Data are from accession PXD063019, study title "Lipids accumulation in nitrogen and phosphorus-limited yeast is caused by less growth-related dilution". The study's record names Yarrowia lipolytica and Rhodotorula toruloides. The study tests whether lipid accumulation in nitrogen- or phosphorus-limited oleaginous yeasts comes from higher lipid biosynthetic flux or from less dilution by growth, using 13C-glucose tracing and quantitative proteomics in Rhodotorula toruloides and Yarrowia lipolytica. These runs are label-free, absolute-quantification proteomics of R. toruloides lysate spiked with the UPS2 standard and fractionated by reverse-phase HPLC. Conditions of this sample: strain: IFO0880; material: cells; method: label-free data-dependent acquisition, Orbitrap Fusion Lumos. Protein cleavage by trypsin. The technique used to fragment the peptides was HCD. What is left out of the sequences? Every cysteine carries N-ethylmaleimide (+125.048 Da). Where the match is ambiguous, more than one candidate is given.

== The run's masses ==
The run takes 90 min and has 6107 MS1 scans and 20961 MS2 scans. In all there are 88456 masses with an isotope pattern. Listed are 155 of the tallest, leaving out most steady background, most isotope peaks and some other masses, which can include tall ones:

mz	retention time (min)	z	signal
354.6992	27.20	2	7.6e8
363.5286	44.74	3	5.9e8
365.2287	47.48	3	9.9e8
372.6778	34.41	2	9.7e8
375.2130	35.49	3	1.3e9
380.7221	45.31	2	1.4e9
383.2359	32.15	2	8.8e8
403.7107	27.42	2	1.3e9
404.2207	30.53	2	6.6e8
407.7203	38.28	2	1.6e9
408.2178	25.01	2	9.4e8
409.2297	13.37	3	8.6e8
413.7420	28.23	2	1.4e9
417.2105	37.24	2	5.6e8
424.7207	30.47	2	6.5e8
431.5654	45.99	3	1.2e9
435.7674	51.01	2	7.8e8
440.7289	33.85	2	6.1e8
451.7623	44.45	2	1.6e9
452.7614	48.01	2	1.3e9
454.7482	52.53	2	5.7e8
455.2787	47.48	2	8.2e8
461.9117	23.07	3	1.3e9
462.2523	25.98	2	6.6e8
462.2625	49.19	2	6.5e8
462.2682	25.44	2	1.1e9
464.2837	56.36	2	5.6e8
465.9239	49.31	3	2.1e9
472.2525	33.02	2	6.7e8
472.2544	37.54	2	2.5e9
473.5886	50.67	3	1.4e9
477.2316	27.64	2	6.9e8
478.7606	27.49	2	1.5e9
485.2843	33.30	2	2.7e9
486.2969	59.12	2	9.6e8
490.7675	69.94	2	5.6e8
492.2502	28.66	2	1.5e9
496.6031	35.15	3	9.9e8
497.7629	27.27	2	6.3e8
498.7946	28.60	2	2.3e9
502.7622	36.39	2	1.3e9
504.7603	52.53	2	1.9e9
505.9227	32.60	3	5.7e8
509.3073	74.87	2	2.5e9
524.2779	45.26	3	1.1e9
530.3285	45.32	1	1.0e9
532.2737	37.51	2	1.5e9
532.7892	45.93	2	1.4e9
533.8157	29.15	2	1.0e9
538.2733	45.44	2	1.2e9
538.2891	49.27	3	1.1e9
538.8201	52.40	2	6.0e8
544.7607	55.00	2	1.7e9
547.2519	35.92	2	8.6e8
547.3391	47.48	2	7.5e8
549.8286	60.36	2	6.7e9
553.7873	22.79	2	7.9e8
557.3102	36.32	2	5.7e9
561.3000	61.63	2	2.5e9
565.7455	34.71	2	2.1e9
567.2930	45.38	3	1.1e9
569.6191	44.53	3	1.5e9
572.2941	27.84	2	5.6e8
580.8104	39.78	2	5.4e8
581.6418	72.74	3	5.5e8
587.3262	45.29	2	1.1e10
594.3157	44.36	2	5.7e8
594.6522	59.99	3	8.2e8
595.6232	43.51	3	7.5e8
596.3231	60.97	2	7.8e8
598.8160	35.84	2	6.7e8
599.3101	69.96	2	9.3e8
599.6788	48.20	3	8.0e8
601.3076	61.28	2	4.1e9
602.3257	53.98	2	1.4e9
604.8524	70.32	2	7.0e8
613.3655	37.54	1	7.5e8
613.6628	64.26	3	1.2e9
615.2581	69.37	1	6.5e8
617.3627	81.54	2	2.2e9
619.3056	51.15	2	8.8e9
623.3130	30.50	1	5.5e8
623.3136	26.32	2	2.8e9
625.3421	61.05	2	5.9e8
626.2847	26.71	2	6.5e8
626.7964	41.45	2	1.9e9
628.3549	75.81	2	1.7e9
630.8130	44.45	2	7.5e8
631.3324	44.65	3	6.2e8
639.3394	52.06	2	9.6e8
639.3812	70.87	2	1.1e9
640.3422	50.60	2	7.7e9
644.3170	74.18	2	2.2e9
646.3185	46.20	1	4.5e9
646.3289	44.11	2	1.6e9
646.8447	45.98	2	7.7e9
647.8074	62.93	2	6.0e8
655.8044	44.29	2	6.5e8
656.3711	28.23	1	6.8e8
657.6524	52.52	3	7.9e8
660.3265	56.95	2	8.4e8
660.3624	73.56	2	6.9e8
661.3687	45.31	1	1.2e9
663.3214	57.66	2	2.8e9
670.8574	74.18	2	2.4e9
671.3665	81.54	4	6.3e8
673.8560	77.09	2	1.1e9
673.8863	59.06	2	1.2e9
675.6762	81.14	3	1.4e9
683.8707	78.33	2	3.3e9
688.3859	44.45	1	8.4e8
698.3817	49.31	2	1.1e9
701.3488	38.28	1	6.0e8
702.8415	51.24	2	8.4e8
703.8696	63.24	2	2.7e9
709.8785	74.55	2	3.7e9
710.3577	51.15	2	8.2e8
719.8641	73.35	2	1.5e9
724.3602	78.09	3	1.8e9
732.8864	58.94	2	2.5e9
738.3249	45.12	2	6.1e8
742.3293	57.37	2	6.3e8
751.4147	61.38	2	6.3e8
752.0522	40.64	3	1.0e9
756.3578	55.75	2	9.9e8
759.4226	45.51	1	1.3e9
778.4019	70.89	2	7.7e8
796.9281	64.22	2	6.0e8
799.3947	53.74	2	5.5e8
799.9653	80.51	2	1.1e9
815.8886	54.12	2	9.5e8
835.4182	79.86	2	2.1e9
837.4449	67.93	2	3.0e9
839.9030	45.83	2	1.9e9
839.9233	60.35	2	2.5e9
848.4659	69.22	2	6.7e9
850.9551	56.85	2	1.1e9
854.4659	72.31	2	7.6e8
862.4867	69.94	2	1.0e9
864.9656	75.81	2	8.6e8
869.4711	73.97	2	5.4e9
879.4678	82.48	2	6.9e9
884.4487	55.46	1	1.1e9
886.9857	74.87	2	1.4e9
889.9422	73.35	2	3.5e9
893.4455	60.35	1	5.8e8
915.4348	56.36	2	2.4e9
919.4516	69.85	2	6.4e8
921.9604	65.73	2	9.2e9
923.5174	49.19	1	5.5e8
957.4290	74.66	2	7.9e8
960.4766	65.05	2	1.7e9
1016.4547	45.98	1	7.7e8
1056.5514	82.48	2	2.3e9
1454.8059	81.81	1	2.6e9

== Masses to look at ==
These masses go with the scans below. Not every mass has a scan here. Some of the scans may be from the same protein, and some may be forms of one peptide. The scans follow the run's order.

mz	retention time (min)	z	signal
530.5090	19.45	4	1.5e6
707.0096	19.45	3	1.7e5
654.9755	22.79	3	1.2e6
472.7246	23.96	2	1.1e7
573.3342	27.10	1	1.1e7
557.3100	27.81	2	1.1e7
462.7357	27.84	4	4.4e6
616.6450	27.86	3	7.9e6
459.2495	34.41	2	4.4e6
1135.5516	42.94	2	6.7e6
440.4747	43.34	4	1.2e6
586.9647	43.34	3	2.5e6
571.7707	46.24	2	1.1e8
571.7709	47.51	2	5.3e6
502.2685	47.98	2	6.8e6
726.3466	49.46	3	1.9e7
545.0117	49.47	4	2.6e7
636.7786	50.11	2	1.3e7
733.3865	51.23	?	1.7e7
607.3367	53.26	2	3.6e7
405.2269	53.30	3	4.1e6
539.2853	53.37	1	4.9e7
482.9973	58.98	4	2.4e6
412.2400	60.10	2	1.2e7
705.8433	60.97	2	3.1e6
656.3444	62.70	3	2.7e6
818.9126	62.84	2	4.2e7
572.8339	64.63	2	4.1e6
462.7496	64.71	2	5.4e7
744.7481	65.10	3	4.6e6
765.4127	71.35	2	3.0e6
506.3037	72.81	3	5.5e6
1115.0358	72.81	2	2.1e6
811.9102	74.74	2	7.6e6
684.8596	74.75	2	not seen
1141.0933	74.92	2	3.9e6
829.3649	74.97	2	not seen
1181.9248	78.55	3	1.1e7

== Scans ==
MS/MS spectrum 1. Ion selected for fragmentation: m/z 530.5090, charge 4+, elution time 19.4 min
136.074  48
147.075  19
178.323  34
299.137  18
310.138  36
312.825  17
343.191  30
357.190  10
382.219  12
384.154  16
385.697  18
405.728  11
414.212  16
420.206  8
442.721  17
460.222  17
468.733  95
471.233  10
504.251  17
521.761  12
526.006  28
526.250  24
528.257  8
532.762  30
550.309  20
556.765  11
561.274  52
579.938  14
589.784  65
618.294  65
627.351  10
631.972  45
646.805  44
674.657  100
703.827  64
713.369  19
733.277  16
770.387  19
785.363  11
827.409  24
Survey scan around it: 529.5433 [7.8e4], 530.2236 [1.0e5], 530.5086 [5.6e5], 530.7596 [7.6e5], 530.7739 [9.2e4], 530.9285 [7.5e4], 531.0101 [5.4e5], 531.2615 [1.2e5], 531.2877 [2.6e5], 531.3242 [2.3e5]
Annotation:
420.206  y8^2
468.733  y9^2
312.825  y9^3
504.251  y10^2
532.762  y11^2
561.274  y12^2
589.784  y13^2
618.294  y14^2
646.805  y15^2
703.827  y17^2
785.363  y18^2
579.938  y20^3
631.972  y21^3
674.657  y22^3
382.219  b3
550.309  b5
713.369  b6
357.190  b6^2
770.387  b7
385.697  b7^2
827.409  b8
414.212  b8^2
442.721  b9^2
471.233  b10^2
528.257  b12^2
556.765  b13^2
460.222  y9-17^2
526.006  parent-18^4
526.250  parent-17^4
136.074  Y immonium
Best candidate: PQRPAYGGGGGGGAPSGYGSGRR (0.99)
Source protein: mRNA 3'-end-processing protein RNA14 (FGENESH: predicted gene_1.89, A0A0K3C5W3)

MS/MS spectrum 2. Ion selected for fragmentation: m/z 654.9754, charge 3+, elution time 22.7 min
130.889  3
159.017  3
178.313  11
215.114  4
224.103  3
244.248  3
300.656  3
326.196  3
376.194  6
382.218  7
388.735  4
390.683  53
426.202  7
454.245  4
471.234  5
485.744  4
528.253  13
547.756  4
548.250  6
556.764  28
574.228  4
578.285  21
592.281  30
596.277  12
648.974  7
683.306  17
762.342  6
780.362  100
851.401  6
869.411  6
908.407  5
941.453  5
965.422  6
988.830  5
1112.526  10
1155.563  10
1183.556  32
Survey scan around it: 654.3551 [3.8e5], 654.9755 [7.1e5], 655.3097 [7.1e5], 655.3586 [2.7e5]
Against scan 1, this peptide measures about 156.10 Da lighter. The peaks in common include scan 1's b3, b10^2, b12^2 and b13^2. Moved by the same mass, divided by the ion's charge: that scan's y9^2 to 390.683 (y8^2 here), y10^2 to 426.202 (y9^2 here).
Annotation:
376.194  y4
596.277  y6
683.306  y7
780.362  y8
390.683  y8^2
851.401  y9
426.202  y9^2
908.407  y10
869.411  y20^2
382.218  b3
941.453  b10
471.234  b10^2
528.253  b12^2
1112.526  b13
556.764  b13^2
1183.556  b14
592.281  b14^2
215.114  y2-17
762.342  y8-18
547.756  b13-18^2
548.250  b13-17^2
1155.563  a14
648.974  parent-18^3
Best candidate: PQRPAYGGGGGGGAPSGYGSGR (0.90)
Source protein: mRNA 3'-end-processing protein RNA14 (FGENESH: predicted gene_1.89, A0A0K3C5W3)

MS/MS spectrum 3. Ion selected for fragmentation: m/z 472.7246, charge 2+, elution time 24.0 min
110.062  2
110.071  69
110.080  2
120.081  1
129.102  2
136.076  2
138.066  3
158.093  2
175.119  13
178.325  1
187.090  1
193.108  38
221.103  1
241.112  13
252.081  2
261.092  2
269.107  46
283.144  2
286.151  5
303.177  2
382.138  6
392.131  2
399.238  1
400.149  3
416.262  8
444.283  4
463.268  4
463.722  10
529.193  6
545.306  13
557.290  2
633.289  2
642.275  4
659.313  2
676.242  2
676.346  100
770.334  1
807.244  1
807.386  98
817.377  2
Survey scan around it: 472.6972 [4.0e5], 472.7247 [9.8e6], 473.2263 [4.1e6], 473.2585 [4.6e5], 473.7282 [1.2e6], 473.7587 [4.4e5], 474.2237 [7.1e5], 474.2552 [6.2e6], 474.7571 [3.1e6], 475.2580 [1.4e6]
Annotation:
175.119  y1
303.177  y2
416.262  y3
545.306  y4
676.346  y5
807.386  y6
269.107  b2
400.149  b3
529.193  b4
642.275  b5
770.334  b6
158.093  y1-17
286.151  y2-17
399.238  y3-17
659.313  y5-17
382.138  b3-18
241.112  a2
463.722  parent-18^2
261.092  int. ME
392.131  int. MME
110.071  H immonium
Best candidate: HMMELQR (0.50); HMMEIQR (0.50)
The I/L forms fit the peaks equally well.
Source protein: Acyl-coenzyme A oxidase (Rt10032_c10g4072, A0A511KJG0)

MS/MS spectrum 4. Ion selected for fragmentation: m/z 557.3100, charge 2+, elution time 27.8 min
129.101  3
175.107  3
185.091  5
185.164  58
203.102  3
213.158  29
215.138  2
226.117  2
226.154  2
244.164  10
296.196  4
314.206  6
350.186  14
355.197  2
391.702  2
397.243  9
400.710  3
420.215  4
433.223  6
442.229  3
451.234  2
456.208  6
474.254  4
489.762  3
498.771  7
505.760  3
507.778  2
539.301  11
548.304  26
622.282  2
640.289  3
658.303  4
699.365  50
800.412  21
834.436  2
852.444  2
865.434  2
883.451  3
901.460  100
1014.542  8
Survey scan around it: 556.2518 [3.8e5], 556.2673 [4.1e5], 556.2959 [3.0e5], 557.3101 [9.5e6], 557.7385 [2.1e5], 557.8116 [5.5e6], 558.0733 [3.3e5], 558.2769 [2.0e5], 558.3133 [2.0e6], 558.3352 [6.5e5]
Annotation:
244.164  y2
474.254  y4
699.365  y6
350.186  y6^2
800.412  y7
400.710  y7^2
901.460  y8
451.234  y8^2
1014.542  y9
507.778  y9^2
213.158  b2
314.206  b3
129.101  y1-18
226.154  y2-18
355.197  y3-18
391.702  y7-18^2
883.451  y8-18
442.229  y8-18^2
498.771  y9-18^2
296.196  b3-18
397.243  b4-18
852.444  b8-18
185.164  a2
548.304  parent-18^2
175.107  int. TT-28
185.091  int. TT-18
203.102  int. TT
215.138  int. LT
226.117  int. PQ
456.208  int. PQTE
Best candidate: VLTTPQTEPK (0.99)
Source protein: Aldehyde dehydrogenase (FGENESH: predicted gene_9.37, A0A061BG46)

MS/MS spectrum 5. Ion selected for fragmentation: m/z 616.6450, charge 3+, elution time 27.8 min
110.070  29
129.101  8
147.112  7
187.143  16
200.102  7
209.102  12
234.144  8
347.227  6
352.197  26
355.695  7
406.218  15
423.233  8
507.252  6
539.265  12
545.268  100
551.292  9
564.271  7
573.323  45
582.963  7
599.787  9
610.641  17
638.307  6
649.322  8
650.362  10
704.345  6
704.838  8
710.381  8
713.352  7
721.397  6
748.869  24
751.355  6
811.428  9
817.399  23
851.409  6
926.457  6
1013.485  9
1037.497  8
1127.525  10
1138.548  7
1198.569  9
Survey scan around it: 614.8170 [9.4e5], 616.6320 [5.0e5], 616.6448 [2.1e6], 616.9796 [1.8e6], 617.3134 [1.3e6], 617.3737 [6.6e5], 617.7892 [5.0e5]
Annotation:
147.112  y1
234.144  y2
347.227  y3
573.323  y5
710.381  y6
355.695  y6^2
811.428  y7
406.218  y7^2
926.457  y8
1013.485  y9
507.252  y9^2
1127.525  y10
564.271  y10^2
1198.569  y11
599.787  y11^2
649.322  y12^2
713.352  y13^2
748.869  y14^2
817.399  y15^2
545.268  y15^3
582.963  y16^3
352.197  b3
423.233  b4
551.292  b5
650.362  b6
721.397  b7
1037.497  b10
1138.548  b11
638.307  b12^2
751.355  b14^2
851.409  b16^2
129.101  y1-18
704.345  y13-18^2
704.838  y13-17^2
187.143  a2
610.641  parent-18^3
200.102  int. AQ
209.102  int. HA
110.070  H immonium
Best candidate: TLHAQVANSDTHPELSK (0.99)
Source protein: BY PROTMAP: gi|342320526|gb|EGU12466.1| ATP dependent helicase [Rhodotorula glutinis ATCC 204091] (FGENESH: predicted gene_7.148, A0A0K3CH32)

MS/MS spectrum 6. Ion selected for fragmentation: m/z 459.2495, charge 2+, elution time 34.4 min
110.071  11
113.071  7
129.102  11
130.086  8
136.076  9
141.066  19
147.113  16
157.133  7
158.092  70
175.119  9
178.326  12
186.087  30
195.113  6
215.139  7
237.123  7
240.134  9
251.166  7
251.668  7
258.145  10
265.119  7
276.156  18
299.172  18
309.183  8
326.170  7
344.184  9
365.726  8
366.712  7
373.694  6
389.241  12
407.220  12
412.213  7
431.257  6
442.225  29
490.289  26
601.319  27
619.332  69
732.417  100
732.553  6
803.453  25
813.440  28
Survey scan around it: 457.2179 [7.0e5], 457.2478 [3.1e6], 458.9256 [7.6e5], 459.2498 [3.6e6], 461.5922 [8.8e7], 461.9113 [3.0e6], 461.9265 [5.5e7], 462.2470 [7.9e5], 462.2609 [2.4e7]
Annotation:
147.113  y1
276.156  y2
389.241  y3
490.289  y4
619.332  y5
732.417  y6
366.712  y6^2
803.453  y7
186.087  b2
299.172  b3
129.102  y1-18
130.086  y1-17
258.145  y2-18
601.319  y5-18
158.092  a2
215.139  int. TI
326.170  int. LET-18
344.184  int. LET
Best candidate: NALETIEK (0.99)
Source protein: Acyl-coenzyme A oxidase (Rt10032_c10g4072, A0A511KJG0)

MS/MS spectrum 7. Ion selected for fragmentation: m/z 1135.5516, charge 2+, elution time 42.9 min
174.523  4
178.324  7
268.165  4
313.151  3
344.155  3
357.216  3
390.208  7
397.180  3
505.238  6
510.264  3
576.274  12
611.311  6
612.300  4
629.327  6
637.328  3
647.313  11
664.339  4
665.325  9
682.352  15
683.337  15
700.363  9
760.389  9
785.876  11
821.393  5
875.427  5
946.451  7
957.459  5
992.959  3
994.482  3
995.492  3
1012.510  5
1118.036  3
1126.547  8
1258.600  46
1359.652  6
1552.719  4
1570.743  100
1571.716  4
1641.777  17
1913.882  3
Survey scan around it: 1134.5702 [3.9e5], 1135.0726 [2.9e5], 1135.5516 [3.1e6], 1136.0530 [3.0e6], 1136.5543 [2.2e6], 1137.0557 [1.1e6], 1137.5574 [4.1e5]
Annotation:
390.208  y3
505.238  y4
576.274  y5
647.313  y6
760.389  y7
875.427  y8
946.451  y9
1258.600  y12
1359.652  y13
1570.743  y15
785.876  y15^2
1641.777  y16
821.393  y16^2
1913.882  y19
957.459  y19^2
992.959  y20^2
357.216  b4
629.327  b7
700.363  b8
1012.510  b11
1552.719  y15-18
268.165  b3-18
510.264  b6-18
611.311  b7-18
612.300  b7-17
682.352  b8-18
683.337  b8-17
994.482  b11-18
995.492  b11-17
1126.547  parent-18^2
313.151  int. PNT
344.155  int. AGNT
Best candidate: ATLAGNTAPNTPSQADLAADQSR (0.99)
Source protein: BY PROTMAP: gi|342319027|gb|EGU10979.1| Other/SCY1 protein kinase [Rhodotorula glutinis ATCC 204091] (FGENESH: predicted gene_14.87, A0A0K3CTW3)

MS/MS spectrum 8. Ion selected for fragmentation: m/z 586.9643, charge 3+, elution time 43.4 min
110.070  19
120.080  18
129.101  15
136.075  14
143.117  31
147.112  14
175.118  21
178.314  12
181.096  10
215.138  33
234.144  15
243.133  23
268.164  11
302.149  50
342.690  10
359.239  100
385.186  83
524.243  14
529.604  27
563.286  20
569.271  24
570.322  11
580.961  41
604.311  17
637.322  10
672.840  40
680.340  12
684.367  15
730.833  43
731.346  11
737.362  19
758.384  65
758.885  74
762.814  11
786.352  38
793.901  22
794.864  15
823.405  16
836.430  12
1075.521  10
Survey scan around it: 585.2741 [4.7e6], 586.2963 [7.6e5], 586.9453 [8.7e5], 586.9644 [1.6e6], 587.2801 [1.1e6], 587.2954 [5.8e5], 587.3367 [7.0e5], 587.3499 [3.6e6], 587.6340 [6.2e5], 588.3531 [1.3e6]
Annotation:
147.112  y1
234.144  y2
684.367  y6
342.690  y6^2
604.311  y11^2
672.840  y12^2
737.362  y13^2
793.901  y14^2
529.604  y14^3
563.286  y15^3
1075.521  b10
129.101  y1-18
268.164  b3-18
580.961  parent-18^3
110.070  H immonium
120.080  F immonium
136.075  Y immonium
Best candidate: ATLEHGVGFYHEALSK (0.90)
Source protein: RNA helicase (AAT19DRAFT_11595, A0A2S9ZW09)

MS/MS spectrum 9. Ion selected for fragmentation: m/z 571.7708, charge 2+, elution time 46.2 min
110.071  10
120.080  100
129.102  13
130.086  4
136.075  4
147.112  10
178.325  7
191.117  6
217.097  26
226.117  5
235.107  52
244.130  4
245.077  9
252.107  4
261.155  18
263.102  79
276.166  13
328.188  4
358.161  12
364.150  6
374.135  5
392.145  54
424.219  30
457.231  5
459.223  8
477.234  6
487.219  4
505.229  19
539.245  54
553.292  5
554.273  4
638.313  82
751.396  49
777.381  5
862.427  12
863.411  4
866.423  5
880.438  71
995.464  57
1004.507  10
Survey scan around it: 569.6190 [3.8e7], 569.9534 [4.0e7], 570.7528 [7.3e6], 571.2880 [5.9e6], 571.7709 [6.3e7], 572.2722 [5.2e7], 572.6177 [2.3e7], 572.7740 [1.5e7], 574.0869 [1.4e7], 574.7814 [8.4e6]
Annotation:
147.112  y1
261.155  y2
424.219  y3
539.245  y4
638.313  y5
751.396  y6
880.438  y7
995.464  y8
263.102  b2
392.145  b3
505.229  b4
129.102  y1-18
130.086  y1-17
244.130  y2-17
862.427  y7-18
863.411  y7-17
374.135  b3-18
487.219  b4-18
235.107  a2
364.150  a3
477.234  a4
245.077  int. DE
328.188  int. LVD
358.161  int. DEL
457.231  int. DELV
120.080  F immonium
136.075  Y immonium
Best candidate: FDELVDYNK (0.99)
Source protein: 1-(5-phosphoribosyl)-5-[(5-phosphoribosylamino)methylideneamino] imidazole-4-carboxamide isomerase (FGENESH: predicted gene_17.61, A0A0K3CRL4)

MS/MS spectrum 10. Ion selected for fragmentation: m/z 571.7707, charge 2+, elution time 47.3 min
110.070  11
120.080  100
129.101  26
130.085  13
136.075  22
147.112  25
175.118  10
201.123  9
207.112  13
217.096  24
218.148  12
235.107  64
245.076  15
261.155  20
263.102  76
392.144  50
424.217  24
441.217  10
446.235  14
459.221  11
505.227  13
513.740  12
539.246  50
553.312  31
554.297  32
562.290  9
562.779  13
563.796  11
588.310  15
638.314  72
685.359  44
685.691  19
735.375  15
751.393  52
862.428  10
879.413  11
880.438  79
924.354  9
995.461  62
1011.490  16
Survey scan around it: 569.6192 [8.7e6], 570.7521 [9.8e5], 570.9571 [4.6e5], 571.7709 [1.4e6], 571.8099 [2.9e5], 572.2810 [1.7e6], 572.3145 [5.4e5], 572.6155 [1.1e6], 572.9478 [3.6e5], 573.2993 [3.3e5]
Same precursor as scan 9. Shared peaks include scan 9's y1, y2, y3, y4, y5, y6, y7 and y8.
Annotation:
147.112  y1
261.155  y2
424.217  y3
539.246  y4
638.314  y5
751.393  y6
880.438  y7
995.461  y8
263.102  b2
392.144  b3
505.227  b4
129.101  y1-18
130.085  y1-17
862.428  y7-18
235.107  a2
245.076  int. DE
120.080  F immonium
136.075  Y immonium
Best candidate: FDELVDYNK (0.99)
Source protein: 1-(5-phosphoribosyl)-5-[(5-phosphoribosylamino)methylideneamino] imidazole-4-carboxamide isomerase (FGENESH: predicted gene_17.61, A0A0K3CRL4)

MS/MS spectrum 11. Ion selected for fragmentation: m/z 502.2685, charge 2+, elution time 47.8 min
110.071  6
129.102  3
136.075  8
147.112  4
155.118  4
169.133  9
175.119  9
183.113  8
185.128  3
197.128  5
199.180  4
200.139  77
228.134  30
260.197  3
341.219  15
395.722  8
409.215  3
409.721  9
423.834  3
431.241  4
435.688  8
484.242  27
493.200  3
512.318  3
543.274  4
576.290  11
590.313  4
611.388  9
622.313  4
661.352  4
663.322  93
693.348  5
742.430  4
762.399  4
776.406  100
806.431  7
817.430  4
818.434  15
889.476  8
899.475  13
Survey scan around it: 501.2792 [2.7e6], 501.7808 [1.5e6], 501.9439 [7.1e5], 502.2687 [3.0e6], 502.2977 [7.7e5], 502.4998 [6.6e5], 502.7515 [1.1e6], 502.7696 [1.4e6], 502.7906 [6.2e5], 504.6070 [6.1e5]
Annotation:
175.119  y1
576.290  y4
663.322  y5
776.406  y6
228.134  b2
341.219  b3
200.139  a2
Best candidate: NLISSQWR (0.99)
Source protein: BY PROTMAP: gi|342319027|gb|EGU10979.1| Other/SCY1 protein kinase [Rhodotorula glutinis ATCC 204091] (FGENESH: predicted gene_14.87, A0A0K3CTW3)

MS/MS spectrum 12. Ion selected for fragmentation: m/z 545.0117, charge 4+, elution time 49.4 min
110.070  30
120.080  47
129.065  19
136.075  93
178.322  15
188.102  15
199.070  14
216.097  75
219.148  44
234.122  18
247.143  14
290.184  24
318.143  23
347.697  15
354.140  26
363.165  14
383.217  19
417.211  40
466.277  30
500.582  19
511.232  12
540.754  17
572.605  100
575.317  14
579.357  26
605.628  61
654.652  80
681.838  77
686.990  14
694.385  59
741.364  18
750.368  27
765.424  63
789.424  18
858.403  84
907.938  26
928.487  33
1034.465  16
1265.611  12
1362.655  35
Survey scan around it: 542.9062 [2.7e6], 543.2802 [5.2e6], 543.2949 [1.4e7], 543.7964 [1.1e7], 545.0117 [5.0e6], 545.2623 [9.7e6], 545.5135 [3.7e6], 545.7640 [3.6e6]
Annotation:
466.277  y3
579.357  y4
290.184  y4^2
694.385  y5
347.697  y5^2
765.424  y6
383.217  y6^2
928.487  y7
1265.611  y10
1362.655  y11
681.838  y11^2
750.368  y12^2
500.582  y12^3
858.403  y14^2
572.605  y14^3
907.938  y15^2
605.628  y15^3
654.652  y16^3
216.097  b2
363.165  b3
741.364  y12-18^2
199.070  b2-17
188.102  a2
540.754  parent-17^4
219.148  int. FV-28
247.143  int. FV
354.140  int. SEH
110.070  H immonium
120.080  F immonium
136.075  Y immonium
Best candidate: TNFVSEHPSSYYADLYRK (0.99)
Source protein: 1-(5-phosphoribosyl)-5-[(5-phosphoribosylamino)methylideneamino] imidazole-4-carboxamide isomerase (FGENESH: predicted gene_17.61, A0A0K3CRL4)

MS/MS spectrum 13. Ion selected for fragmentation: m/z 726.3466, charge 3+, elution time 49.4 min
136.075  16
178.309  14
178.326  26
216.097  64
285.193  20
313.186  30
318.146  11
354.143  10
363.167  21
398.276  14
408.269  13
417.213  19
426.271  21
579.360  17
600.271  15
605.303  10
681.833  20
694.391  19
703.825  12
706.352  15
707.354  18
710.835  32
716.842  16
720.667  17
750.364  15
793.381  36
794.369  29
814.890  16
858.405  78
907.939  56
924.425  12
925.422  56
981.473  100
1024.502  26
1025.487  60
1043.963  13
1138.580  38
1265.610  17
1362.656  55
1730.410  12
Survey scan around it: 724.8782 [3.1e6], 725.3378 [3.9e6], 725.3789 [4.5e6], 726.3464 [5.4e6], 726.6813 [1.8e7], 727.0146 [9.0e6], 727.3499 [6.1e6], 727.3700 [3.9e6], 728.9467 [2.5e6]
Same neutral mass as scan 12, in a different charge state and at about the same time. Shared peaks include that scan's y4, y5, y10, y11, y11^2, y12^2, y14^2 and y15^2.
Annotation:
579.360  y4
694.391  y5
1265.610  y10
1362.656  y11
681.833  y11^2
750.364  y12^2
814.890  y13^2
858.405  y14^2
907.939  y15^2
981.473  y16^2
216.097  b2
363.167  b3
720.667  parent-17^3
354.143  int. SEH
136.075  Y immonium
Best candidate: TNFVSEHPSSYYADLYRK (0.99)
Source protein: 1-(5-phosphoribosyl)-5-[(5-phosphoribosylamino)methylideneamino] imidazole-4-carboxamide isomerase (FGENESH: predicted gene_17.61, A0A0K3CRL4)

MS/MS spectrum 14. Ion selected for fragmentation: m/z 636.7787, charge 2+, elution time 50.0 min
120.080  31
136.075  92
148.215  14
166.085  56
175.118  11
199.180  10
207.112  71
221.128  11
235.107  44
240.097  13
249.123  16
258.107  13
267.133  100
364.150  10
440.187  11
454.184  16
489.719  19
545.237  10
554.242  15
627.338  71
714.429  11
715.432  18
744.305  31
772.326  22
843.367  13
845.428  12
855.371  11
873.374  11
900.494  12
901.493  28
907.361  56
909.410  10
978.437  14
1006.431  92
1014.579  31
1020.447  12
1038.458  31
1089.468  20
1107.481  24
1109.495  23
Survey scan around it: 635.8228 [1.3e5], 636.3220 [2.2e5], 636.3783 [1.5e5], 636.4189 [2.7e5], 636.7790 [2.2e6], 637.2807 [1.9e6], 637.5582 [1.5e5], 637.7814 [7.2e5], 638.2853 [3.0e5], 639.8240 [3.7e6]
Annotation:
166.085  y1
267.133  y2
909.410  y7
1038.458  y8
1109.495  y9
235.107  b2
364.150  b3
744.305  b6
907.361  b7
454.184  b7^2
1006.431  b8
1107.481  b9
554.242  b9^2
249.123  y2-18
1020.447  y8-18
1089.468  b9-18
545.237  b9-18^2
207.112  a2
978.437  a8
240.097  int. EQ-18
258.107  int. EQ
120.080  F immonium
136.075  Y immonium
Best candidate: YAEQDHYVTF (0.99)
Source protein: RNA helicase (AAT19DRAFT_11595, A0A2S9ZW09)

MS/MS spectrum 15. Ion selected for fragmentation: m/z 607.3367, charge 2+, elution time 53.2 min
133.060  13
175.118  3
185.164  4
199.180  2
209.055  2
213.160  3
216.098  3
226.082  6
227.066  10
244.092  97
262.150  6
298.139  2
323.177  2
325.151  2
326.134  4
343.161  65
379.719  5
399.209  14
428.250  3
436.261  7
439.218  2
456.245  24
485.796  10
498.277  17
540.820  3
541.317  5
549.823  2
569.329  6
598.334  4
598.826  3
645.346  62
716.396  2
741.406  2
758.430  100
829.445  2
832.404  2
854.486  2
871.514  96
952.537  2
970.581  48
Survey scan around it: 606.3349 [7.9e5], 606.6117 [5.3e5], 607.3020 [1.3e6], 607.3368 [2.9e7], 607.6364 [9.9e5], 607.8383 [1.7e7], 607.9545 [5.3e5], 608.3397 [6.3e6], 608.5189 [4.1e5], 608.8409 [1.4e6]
Annotation:
175.118  y1
262.150  y2
399.209  y3
498.277  y4
645.346  y5
323.177  y5^2
758.430  y6
379.719  y6^2
871.514  y7
436.261  y7^2
970.581  y8
485.796  y8^2
549.823  y9^2
244.092  b2
343.161  b3
456.245  b4
569.329  b5
716.396  b6
741.406  y6-17
854.486  y7-17
540.820  y9-18^2
226.082  b2-18
227.066  b2-17
325.151  b3-18
326.134  b3-17
439.218  b4-17
216.098  a2
428.250  a4
598.334  parent-18^2
598.826  parent-17^2
185.164  int. VI-28
213.160  int. VI
Best candidate: DQVIIFVHSR (0.99)
Source protein: RNA helicase (AAT19DRAFT_11595, A0A2S9ZW09)

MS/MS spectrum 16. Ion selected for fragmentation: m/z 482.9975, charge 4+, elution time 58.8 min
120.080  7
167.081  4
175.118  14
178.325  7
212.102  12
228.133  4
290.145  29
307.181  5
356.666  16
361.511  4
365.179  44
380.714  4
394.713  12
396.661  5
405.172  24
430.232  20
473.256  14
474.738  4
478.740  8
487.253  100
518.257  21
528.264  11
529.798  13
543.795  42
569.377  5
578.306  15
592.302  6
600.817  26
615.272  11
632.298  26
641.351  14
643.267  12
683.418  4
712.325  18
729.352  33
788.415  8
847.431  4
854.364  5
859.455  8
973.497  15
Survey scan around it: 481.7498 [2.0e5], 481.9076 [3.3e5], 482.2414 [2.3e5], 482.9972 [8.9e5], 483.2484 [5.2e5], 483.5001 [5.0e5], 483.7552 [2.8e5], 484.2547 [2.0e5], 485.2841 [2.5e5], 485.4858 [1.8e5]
Annotation:
175.118  y1
290.145  y2
405.172  y3
518.257  y4
632.298  y5
729.352  y6
365.179  y6^2
478.740  y8^2
528.264  b4
641.351  b5
788.415  b6
394.713  b6^2
859.455  b7
430.232  b7^2
973.497  b8
487.253  b8^2
543.795  b9^2
600.817  b10^2
615.272  y5-17
712.325  y6-17
356.666  y6-17^2
592.302  b10-17^2
212.102  int. NP
228.133  int. NL
120.080  F immonium
Best candidate: SFRHIFANLNPNLDDR (0.99)
Source protein: Eukaryotic translation initiation factor 3 subunit L (FGENESH: predicted gene_7.194, A0A0K3CG87)

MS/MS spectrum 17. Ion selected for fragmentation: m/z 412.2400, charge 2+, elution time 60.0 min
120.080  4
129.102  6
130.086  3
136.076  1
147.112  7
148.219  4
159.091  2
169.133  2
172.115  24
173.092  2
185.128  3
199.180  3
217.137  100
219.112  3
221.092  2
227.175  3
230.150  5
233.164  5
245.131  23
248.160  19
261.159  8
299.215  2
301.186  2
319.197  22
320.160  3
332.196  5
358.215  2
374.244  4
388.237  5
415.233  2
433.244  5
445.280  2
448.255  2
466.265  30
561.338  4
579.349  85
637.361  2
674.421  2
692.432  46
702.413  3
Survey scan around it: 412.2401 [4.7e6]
Annotation:
147.112  y1
248.160  y2
319.197  y3
466.265  y4
579.349  y5
692.432  y6
245.131  b2
358.215  b3
129.102  y1-18
130.086  y1-17
230.150  y2-18
301.186  y3-18
448.255  y4-18
561.338  y5-18
674.421  y6-18
217.137  a2
173.092  int. AT
199.180  int. LL-28
219.112  int. FA
227.175  int. LL
233.164  int. LF-28
261.159  int. LF
320.160  int. FAT
332.196  int. LFA
374.244  int. LLF
433.244  int. LFAT
445.280  int. LLFA
120.080  F immonium
Best candidate: MLLFATK (0.99)
Source protein: Aldehyde dehydrogenase (FGENESH: predicted gene_9.37, A0A061BG46)

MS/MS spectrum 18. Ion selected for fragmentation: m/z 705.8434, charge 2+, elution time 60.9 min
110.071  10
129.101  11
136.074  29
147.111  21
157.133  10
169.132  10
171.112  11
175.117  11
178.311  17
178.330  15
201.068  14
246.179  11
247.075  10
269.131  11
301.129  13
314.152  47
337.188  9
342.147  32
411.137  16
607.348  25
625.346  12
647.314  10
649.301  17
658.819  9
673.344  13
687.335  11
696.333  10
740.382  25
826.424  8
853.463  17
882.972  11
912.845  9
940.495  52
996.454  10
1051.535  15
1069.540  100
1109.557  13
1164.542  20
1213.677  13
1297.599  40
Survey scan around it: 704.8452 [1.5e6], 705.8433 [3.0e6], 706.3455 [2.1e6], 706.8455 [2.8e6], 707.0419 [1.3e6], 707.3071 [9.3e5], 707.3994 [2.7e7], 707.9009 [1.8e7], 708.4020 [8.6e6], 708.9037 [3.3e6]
Annotation:
147.111  y1
740.382  y6
853.463  y7
940.495  y8
1069.540  y9
1297.599  y10
649.301  y10^2
342.147  b2
129.101  y1-18
607.348  y5-18
1051.535  y9-18
314.152  a2
136.074  Y immonium
Best candidate: LCESLDYTTIK (0.99)
Source protein: BY PROTMAP: gi|342319027|gb|EGU10979.1| Other/SCY1 protein kinase [Rhodotorula glutinis ATCC 204091] (FGENESH: predicted gene_14.87, A0A0K3CTW3)

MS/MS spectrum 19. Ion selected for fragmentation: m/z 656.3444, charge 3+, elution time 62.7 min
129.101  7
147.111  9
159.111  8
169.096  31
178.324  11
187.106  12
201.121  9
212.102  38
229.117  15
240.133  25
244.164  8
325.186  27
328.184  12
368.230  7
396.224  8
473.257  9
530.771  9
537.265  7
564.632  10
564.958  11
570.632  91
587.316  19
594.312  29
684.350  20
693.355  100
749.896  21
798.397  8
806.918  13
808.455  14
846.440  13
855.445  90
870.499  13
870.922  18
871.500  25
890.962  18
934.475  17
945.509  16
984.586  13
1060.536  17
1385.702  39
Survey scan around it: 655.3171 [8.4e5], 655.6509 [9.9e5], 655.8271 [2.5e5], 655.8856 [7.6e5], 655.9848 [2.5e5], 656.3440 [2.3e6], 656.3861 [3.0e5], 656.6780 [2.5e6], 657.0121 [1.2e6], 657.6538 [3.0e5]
Annotation:
147.111  y1
159.111  y3^2
808.455  y7
945.509  y8
473.257  y8^2
1060.536  y9
530.771  y9^2
587.316  y10^2
1385.702  y12
693.355  y12^2
749.896  y13^2
806.918  y14^2
855.445  y15^2
570.632  y15^3
890.962  y16^2
594.312  y16^3
934.475  y17^2
187.106  b2
129.101  y1-18
684.350  y12-18^2
798.397  y14-17^2
846.440  y15-18^2
169.096  b2-18
240.133  b3-18
201.121  int. DL-28
212.102  int. PN
229.117  int. DL
325.186  int. PNL
396.224  int. APNL
537.265  int. PNLPD
Best candidate: VSAPNLPDLN[Deamidated]HSQIYAVK (0.99)
Source protein: BY PROTMAP: gi|342320526|gb|EGU12466.1| ATP dependent helicase [Rhodotorula glutinis ATCC 204091] (FGENESH: predicted gene_7.148, A0A0K3CH32)

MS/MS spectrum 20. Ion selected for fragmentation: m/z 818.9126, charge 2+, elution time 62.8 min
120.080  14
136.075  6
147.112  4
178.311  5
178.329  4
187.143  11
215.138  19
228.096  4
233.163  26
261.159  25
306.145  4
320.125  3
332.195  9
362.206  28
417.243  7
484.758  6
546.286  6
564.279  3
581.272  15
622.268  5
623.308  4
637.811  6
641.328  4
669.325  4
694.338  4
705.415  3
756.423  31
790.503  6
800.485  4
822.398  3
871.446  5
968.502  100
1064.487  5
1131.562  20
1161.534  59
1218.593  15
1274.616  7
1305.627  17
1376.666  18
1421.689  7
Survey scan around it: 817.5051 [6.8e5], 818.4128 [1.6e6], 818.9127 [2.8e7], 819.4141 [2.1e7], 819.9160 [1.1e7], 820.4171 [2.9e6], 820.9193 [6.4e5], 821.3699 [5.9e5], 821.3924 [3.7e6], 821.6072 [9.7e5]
Annotation:
147.112  y1
417.243  y4
546.286  y5
756.423  y7
871.446  y8
968.502  y9
484.758  y9^2
1131.562  y10
1218.593  y11
1305.627  y12
1376.666  y13
261.159  b2
332.195  b3
669.325  b6
233.163  a2
641.328  a6
306.145  int. FAS
120.080  F immonium
136.075  Y immonium
Best candidate: LFASSYPDPIEAAQK (0.99)
Source protein: RNA helicase (AAT19DRAFT_11595, A0A2S9ZW09)

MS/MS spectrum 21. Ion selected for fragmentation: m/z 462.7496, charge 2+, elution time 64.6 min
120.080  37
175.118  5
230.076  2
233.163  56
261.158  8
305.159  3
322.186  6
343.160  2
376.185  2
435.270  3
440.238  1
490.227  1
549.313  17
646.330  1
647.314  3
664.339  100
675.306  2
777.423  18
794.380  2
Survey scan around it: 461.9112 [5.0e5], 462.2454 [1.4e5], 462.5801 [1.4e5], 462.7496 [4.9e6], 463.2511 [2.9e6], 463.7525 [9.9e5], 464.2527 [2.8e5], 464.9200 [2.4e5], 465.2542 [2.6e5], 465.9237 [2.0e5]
Annotation:
175.118  y1
549.313  y4
664.339  y5
261.158  b2
376.185  b3
646.330  y5-18
647.314  y5-17
794.380  y6-17
233.163  a2
490.227  int. DFVQ
120.080  F immonium
Best candidate: LFDFVQR (0.45)
Source protein: Tubulin-specific chaperone D (Rt10032_c13g5065, A0A511KKZ5), if the peptide is right

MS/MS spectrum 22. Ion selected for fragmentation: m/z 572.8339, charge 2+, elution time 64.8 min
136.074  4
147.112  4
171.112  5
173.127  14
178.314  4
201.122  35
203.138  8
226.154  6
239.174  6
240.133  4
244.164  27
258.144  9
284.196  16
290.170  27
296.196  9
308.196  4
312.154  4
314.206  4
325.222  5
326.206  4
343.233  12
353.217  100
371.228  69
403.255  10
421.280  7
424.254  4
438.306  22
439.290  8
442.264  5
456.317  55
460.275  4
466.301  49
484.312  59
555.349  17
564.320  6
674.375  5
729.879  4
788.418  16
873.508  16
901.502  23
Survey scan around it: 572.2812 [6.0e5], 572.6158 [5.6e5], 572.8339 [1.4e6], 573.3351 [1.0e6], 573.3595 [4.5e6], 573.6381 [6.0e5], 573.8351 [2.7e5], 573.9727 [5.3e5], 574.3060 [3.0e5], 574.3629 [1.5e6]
Annotation:
147.112  y1
244.164  y2
674.375  b5
788.418  b6
901.502  b7
226.154  y2-18
873.508  a7
564.320  parent-17^2
Best candidate: RIAWFNLPK (0.70)
Source protein: BY PROTMAP: gi|342320526|gb|EGU12466.1| ATP dependent helicase [Rhodotorula glutinis ATCC 204091] (FGENESH: predicted gene_7.148, A0A0K3CH32), if the peptide is right

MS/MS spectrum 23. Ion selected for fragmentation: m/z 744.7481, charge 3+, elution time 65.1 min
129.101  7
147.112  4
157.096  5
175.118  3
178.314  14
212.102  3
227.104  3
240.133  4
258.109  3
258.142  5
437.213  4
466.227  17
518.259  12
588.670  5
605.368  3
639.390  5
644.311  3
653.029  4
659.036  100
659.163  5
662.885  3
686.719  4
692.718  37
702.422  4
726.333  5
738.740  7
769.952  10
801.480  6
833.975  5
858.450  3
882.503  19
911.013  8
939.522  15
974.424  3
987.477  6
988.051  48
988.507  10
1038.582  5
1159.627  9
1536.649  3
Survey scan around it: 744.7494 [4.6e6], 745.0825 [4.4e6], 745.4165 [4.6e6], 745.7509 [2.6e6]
Annotation:
147.112  y1
605.368  y12^2
662.885  y13^2
769.952  y15^2
833.975  y17^2
882.503  y18^2
911.013  y19^2
939.522  y20^2
988.051  y21^2
659.036  y21^3
1038.582  y22^2
692.718  y22^3
157.096  b2
258.142  b3
240.133  b3-18
129.101  a2
738.740  parent-18^3
212.102  int. PGG
437.213  int. PGGPGA
Best candidate: GVTPGGPGATIDLAGAGVRPEVIK (0.90)
Source protein: Uncharacterized protein (AAT19DRAFT_10539, A0A2S9ZZ11)

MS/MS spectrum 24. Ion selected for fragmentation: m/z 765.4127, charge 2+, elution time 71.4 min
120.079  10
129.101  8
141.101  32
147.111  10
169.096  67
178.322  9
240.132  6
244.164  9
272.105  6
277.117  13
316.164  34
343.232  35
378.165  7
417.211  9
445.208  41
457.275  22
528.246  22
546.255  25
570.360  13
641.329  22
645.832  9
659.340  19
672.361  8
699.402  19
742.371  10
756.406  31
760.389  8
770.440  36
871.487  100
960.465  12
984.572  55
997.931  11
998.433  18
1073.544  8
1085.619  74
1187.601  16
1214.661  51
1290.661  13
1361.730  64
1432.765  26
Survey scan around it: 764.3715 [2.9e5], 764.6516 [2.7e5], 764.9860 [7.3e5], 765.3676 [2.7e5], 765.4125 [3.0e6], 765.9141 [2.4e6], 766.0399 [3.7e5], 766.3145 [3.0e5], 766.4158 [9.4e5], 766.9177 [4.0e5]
Annotation:
147.111  y1
343.232  y3
457.275  y4
570.360  y5
699.402  y6
770.440  y7
871.487  y8
984.572  y9
1085.619  y10
1214.661  y11
1361.730  y12
1432.765  y13
169.096  b2
316.164  b3
445.208  b4
546.255  b5
659.340  b6
760.389  b7
960.465  b9
1073.544  b10
1187.601  b11
129.101  y1-18
672.361  y12-18^2
528.246  b5-18
641.329  b6-18
742.371  b7-18
141.101  a2
417.211  a4
756.406  parent-18^2
277.117  int. FE
378.165  int. FET
120.079  F immonium
Best candidate: PAFETITAELNPVK (0.50); PAFETITAEINPVK (0.50)
The I/L forms fit the peaks equally well.
Source protein: Aldehyde dehydrogenase (FGENESH: predicted gene_9.37, A0A061BG46)

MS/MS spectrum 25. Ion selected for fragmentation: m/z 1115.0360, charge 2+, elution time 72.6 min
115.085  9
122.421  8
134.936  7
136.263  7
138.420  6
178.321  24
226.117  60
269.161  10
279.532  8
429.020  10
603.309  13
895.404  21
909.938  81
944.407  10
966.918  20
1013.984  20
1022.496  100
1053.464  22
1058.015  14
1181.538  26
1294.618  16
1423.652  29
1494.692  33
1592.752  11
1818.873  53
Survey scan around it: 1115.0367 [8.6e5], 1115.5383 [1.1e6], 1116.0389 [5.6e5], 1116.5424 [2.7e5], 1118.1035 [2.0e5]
Annotation:
895.404  y7
1053.464  y9
1181.538  y10
1294.618  y11
1423.652  y12
1494.692  y13
1818.873  y16
909.938  y16^2
1022.496  y18^2
1058.015  y19^2
1013.984  y18-17^2
226.117  int. PQ
Best candidate: NAPQPNLAEIQSAYEAGWNR (0.99)
Source protein: Eukaryotic translation initiation factor 3 subunit L (FGENESH: predicted gene_7.194, A0A0K3CG87)

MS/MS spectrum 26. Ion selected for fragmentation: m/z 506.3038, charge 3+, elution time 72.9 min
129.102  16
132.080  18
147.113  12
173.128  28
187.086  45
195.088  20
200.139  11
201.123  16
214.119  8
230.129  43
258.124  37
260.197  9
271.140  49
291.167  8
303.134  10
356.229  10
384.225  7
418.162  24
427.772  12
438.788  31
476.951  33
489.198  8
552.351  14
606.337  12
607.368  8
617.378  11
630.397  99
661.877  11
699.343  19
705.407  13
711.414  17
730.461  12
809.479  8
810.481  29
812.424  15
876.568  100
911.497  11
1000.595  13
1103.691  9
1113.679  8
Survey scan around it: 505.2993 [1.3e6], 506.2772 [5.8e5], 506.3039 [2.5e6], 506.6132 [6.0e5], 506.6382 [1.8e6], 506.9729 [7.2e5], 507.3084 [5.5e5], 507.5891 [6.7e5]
Annotation:
147.113  y1
260.197  y2
876.568  y8
438.788  y8^2
1103.691  y10
552.351  y10^2
630.397  y12^2
258.124  b2
129.102  y1-18
230.129  a2
214.119  int. VN
271.140  int. GVN
384.225  int. GVNL
617.378  int. PAHVVI
Best candidate: AWGVNLPAHVVIIK (0.90)
Source protein: RNA helicase (AAT19DRAFT_11595, A0A2S9ZW09)

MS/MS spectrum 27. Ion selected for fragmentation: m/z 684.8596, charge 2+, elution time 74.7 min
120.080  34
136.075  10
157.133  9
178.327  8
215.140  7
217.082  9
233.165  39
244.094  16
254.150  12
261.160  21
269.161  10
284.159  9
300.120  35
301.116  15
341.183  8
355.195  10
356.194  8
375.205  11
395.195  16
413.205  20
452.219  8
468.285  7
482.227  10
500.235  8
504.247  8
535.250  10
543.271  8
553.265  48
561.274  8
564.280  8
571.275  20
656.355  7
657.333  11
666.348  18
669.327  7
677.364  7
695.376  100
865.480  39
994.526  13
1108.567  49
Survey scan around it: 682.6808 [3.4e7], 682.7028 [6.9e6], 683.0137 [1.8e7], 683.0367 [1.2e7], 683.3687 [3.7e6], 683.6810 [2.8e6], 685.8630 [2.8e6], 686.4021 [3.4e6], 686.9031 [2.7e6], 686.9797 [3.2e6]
Annotation:
269.161  y2
356.194  y3
695.376  y6
865.480  y8
994.526  y9
1108.567  y10
261.160  b2
375.205  b3
504.247  b4
561.274  b5
677.364  y6-18
657.333  b6-17
233.165  a2
217.082  int. ES
244.094  int. NE
301.116  int. NEG
564.280  int. PIESH
120.080  F immonium
Best candidate: FLNEGLPIESHL (0.99)
Source protein: RNA helicase (AAT19DRAFT_11595, A0A2S9ZW09)

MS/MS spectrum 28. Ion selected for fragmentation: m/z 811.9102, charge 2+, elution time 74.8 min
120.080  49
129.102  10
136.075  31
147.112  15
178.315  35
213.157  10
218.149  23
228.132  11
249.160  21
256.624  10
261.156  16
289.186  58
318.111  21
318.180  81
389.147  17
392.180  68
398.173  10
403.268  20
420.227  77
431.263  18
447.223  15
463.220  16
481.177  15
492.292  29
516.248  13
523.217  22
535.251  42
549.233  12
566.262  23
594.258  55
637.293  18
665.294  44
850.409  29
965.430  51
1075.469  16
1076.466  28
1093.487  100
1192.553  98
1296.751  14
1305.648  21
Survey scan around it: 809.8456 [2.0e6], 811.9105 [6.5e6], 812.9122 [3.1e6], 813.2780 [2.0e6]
Annotation:
492.292  y4
850.409  y7
965.430  y8
1093.487  y9
1192.553  y10
1305.648  y11
318.180  b3
431.263  b4
1075.469  y9-18
1076.466  y9-17
403.268  a4
213.157  int. LV
228.132  int. VQ
120.080  F immonium
Best candidate: LGFLVQDNEDAFVR (0.90)
Source protein: Aldehyde dehydrogenase (FGENESH: predicted gene_9.37, A0A061BG46)

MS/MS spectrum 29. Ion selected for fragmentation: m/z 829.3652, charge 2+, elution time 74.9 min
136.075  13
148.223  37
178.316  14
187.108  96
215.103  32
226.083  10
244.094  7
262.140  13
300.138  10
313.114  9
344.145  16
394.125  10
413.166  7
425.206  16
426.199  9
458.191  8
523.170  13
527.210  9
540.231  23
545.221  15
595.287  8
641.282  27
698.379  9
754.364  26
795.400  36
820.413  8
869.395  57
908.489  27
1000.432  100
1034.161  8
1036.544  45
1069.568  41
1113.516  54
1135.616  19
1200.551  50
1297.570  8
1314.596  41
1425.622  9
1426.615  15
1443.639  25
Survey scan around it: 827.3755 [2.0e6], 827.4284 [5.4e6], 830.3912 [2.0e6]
Annotation:
262.140  y2
425.206  y3
540.231  y4
641.282  y5
754.364  y6
869.395  y7
1000.432  y8
1113.516  y9
1200.551  y10
1314.596  y11
1443.639  y12
215.103  b2
344.145  b3
458.191  b4
545.221  b5
426.199  y7-18^2
1297.570  y11-17
1425.622  y12-18
1426.615  y12-17
527.210  b5-18
187.108  a2
226.083  int. EN-18
244.094  int. EN
394.125  int. DYD
136.075  Y immonium
Best candidate: DVENSLMDLTDYDK (0.99)
Source protein: RNA helicase (AAT19DRAFT_11595, A0A2S9ZW09)

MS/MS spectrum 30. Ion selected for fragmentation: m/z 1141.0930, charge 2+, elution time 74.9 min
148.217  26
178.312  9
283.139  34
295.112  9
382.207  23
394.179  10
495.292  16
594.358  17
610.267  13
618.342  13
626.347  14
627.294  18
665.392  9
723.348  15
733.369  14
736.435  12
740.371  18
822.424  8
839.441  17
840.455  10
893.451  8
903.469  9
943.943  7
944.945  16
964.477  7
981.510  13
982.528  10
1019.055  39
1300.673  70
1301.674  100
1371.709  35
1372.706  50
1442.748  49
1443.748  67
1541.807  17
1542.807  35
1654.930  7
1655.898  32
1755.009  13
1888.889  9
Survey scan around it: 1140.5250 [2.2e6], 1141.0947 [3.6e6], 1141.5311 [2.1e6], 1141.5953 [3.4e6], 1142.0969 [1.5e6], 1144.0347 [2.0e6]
Annotation:
618.342  y5
733.369  y6
903.469  y8
1300.673  y12
1371.709  y13
1442.748  y14
1541.807  y15
627.294  b6
740.371  b7
839.441  b8
981.510  b10
610.267  b6-17
723.348  b7-17
822.424  b8-17
893.451  b9-17
964.477  b10-17
283.139  int. PGQ
382.207  int. PGQV
495.292  int. PGQVL
594.358  int. PGQVLV
1301.674  y12+i
1372.706  y13+i
1443.748  y14+i
Best candidate: MNPGQVLVAAPSNVAVDQLTEK (0.90)
Source protein: BY PROTMAP: gi|342320526|gb|EGU12466.1| ATP dependent helicase [Rhodotorula glutinis ATCC 204091] (FGENESH: predicted gene_7.148, A0A0K3CH32)

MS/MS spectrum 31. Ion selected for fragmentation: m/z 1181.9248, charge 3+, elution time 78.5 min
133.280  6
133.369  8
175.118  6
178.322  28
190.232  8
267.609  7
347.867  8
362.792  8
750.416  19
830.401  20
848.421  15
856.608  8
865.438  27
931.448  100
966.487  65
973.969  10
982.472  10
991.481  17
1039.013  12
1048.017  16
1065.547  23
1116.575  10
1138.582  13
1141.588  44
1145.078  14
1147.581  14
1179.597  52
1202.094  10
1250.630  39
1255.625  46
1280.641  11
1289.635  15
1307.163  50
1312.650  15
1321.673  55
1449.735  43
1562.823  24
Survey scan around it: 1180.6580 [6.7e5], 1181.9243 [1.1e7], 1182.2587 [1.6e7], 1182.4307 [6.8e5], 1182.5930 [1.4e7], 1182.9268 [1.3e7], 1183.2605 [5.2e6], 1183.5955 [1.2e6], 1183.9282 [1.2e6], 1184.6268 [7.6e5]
Annotation:
175.118  y1
750.416  y6
865.438  y7
966.487  y8
1065.547  y9
1179.597  y10
1250.630  y11
1321.673  y12
1449.735  y13
1562.823  y14
1116.575  y22^2
1145.078  y23^2
1202.094  y24^2
1307.163  y26^2
830.401  b8
931.448  b9
1141.588  b11
1255.625  b12
1312.650  b13
848.421  b17^2
991.481  b21^2
1048.017  b22^2
1147.581  b24^2
1289.635  b27^2
982.472  b21-18^2
1039.013  b22-18^2
1138.582  b24-18^2
1280.641  b27-18^2
Best candidate: RLEESSGATPLNGPANTGTGAIQAANVTDFESLVR (0.90)
Source protein: BY PROTMAP: gi|342319027|gb|EGU10979.1| Other/SCY1 protein kinase [Rhodotorula glutinis ATCC 204091] (FGENESH: predicted gene_14.87, A0A0K3CTW3)

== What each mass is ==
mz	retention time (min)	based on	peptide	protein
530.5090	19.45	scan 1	PQRPAYGGGGGGGAPSGYGSGRR	mRNA 3'-end-processing protein RNA14 (A0A0K3C5W3)
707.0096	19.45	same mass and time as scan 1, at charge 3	PQRPAYGGGGGGGAPSGYGSGRR	mRNA 3'-end-processing protein RNA14 (A0A0K3C5W3)
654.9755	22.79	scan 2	PQRPAYGGGGGGGAPSGYGSGR	mRNA 3'-end-processing protein RNA14 (A0A0K3C5W3)
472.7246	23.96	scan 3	HMMELQR (I or L uncertain)	Acyl-coenzyme A oxidase (A0A511KJG0)
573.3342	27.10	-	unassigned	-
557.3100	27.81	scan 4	VLTTPQTEPK	Aldehyde dehydrogenase (A0A061BG46)
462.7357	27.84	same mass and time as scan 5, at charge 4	TLHAQVANSDTHPELSK	BY PROTMAP: gi|342320526|gb|EGU12466.1| ATP dependent helicase [Rhodotorula glutinis ATCC 204091] (A0A0K3CH32)
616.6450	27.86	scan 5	TLHAQVANSDTHPELSK	BY PROTMAP: gi|342320526|gb|EGU12466.1| ATP dependent helicase [Rhodotorula glutinis ATCC 204091] (A0A0K3CH32)
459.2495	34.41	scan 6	NALETIEK	Acyl-coenzyme A oxidase (A0A511KJG0)
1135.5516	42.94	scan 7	ATLAGNTAPNTPSQADLAADQSR	BY PROTMAP: gi|342319027|gb|EGU10979.1| Other/SCY1 protein kinase [Rhodotorula glutinis ATCC 204091] (A0A0K3CTW3)
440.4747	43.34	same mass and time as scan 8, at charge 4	ATLEHGVGFYHEALSK	RNA helicase (A0A2S9ZW09)
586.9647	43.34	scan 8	ATLEHGVGFYHEALSK	RNA helicase (A0A2S9ZW09)
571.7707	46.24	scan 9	FDELVDYNK	1-(5-phosphoribosyl)-5-[(5-phosphoribosylamino)methylideneamino] imidazole-4-carboxamide isomerase (A0A0K3CRL4)
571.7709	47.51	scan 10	FDELVDYNK	1-(5-phosphoribosyl)-5-[(5-phosphoribosylamino)methylideneamino] imidazole-4-carboxamide isomerase (A0A0K3CRL4)
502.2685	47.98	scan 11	NLISSQWR	BY PROTMAP: gi|342319027|gb|EGU10979.1| Other/SCY1 protein kinase [Rhodotorula glutinis ATCC 204091] (A0A0K3CTW3)
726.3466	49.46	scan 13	TNFVSEHPSSYYADLYRK	1-(5-phosphoribosyl)-5-[(5-phosphoribosylamino)methylideneamino] imidazole-4-carboxamide isomerase (A0A0K3CRL4)
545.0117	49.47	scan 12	TNFVSEHPSSYYADLYRK	1-(5-phosphoribosyl)-5-[(5-phosphoribosylamino)methylideneamino] imidazole-4-carboxamide isomerase (A0A0K3CRL4)
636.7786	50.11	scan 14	YAEQDHYVTF	RNA helicase (A0A2S9ZW09)
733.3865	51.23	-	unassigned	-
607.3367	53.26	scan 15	DQVIIFVHSR	RNA helicase (A0A2S9ZW09)
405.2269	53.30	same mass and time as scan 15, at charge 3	DQVIIFVHSR	RNA helicase (A0A2S9ZW09)
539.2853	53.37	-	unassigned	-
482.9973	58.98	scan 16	SFRHIFANLNPNLDDR	Eukaryotic translation initiation factor 3 subunit L (A0A0K3CG87)
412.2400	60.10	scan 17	MLLFATK	Aldehyde dehydrogenase (A0A061BG46)
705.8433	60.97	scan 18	LCESLDYTTIK	BY PROTMAP: gi|342319027|gb|EGU10979.1| Other/SCY1 protein kinase [Rhodotorula glutinis ATCC 204091] (A0A0K3CTW3)
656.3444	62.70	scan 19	VSAPNLPDLN[Deamidated]HSQIYAVK	BY PROTMAP: gi|342320526|gb|EGU12466.1| ATP dependent helicase [Rhodotorula glutinis ATCC 204091] (A0A0K3CH32)
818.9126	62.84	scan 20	LFASSYPDPIEAAQK	RNA helicase (A0A2S9ZW09)
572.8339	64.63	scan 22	RIAWFNLPK (uncertain)	BY PROTMAP: gi|342320526|gb|EGU12466.1| ATP dependent helicase [Rhodotorula glutinis ATCC 204091] (A0A0K3CH32), if the peptide is right
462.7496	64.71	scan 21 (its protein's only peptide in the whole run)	LFDFVQR (only a guess)	Tubulin-specific chaperone D (A0A511KKZ5), if the peptide is right (rests on one peptide)
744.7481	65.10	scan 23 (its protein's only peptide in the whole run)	GVTPGGPGATIDLAGAGVRPEVIK	Uncharacterized protein (A0A2S9ZZ11) (rests on one peptide)
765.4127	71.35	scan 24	PAFETITAELNPVK (I or L uncertain)	Aldehyde dehydrogenase (A0A061BG46)
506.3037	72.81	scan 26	AWGVNLPAHVVIIK	RNA helicase (A0A2S9ZW09)
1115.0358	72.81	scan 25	NAPQPNLAEIQSAYEAGWNR	Eukaryotic translation initiation factor 3 subunit L (A0A0K3CG87)
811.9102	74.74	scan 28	LGFLVQDNEDAFVR	Aldehyde dehydrogenase (A0A061BG46)
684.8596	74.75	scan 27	FLNEGLPIESHL	RNA helicase (A0A2S9ZW09)
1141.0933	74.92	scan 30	MNPGQVLVAAPSNVAVDQLTEK	BY PROTMAP: gi|342320526|gb|EGU12466.1| ATP dependent helicase [Rhodotorula glutinis ATCC 204091] (A0A0K3CH32)
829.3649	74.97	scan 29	DVENSLMDLTDYDK	RNA helicase (A0A2S9ZW09)
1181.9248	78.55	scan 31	RLEESSGATPLNGPANTGTGAIQAANVTDFESLVR	BY PROTMAP: gi|342319027|gb|EGU10979.1| Other/SCY1 protein kinase [Rhodotorula glutinis ATCC 204091] (A0A0K3CTW3)

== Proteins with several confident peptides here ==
- Scans 1 and 2: 2 peptides of mRNA 3'-end-processing protein RNA14 (FGENESH: predicted gene_1.89, A0A0K3C5W3). These scans cover residues 968-990 of its 991 residues.
- Scans 3 and 6: 2 peptides of Acyl-coenzyme A oxidase (Rt10032_c10g4072, A0A511KJG0). These scans cover residues 32-38 and 420-427 of its 766 residues.
- Scans 4, 17, 24 and 28: 4 peptides of Aldehyde dehydrogenase (FGENESH: predicted gene_9.37, A0A061BG46). These scans cover residues 41-54, 63-76, 258-267 and 475-481 of its 504 residues.
- Scans 5, 19 and 30: 3 peptides of BY PROTMAP: gi|342320526|gb|EGU12466.1| ATP dependent helicase [Rhodotorula glutinis ATCC 204091] (FGENESH: predicted gene_7.148, A0A0K3CH32). These scans cover residues 456-473, 505-526 and 553-569 of its 1086 residues. Scan 22 may belong here too.
- Scans 7, 11, 18 and 31: 4 peptides of BY PROTMAP: gi|342319027|gb|EGU10979.1| Other/SCY1 protein kinase [Rhodotorula glutinis ATCC 204091] (FGENESH: predicted gene_14.87, A0A0K3CTW3). These scans cover residues 303-310, 493-503, 629-663 and 1538-1560 of its 1803 residues.
- Scans 8, 14, 15, 20, 26, 27 and 29: 7 peptides of RNA helicase (AAT19DRAFT_11595, A0A2S9ZW09). These scans cover residues 317-331, 347-360, 762-771, 859-872, 1288-1297, 1654-1669 and 1765-1776 of its 2195 residues.
- Scans 9, 10, 12 and 13: 2 peptides of 1-(5-phosphoribosyl)-5-[(5-phosphoribosylamino)methylideneamino] imidazole-4-carboxamide isomerase (FGENESH: predicted gene_17.61, A0A0K3CRL4). These scans cover residues 31-48 and 243-251 of its 256 residues.
- Scans 16 and 25: 2 peptides of Eukaryotic translation initiation factor 3 subunit L (FGENESH: predicted gene_7.194, A0A0K3CG87). These scans cover residues 73-92 and 127-142 of its 2115 residues.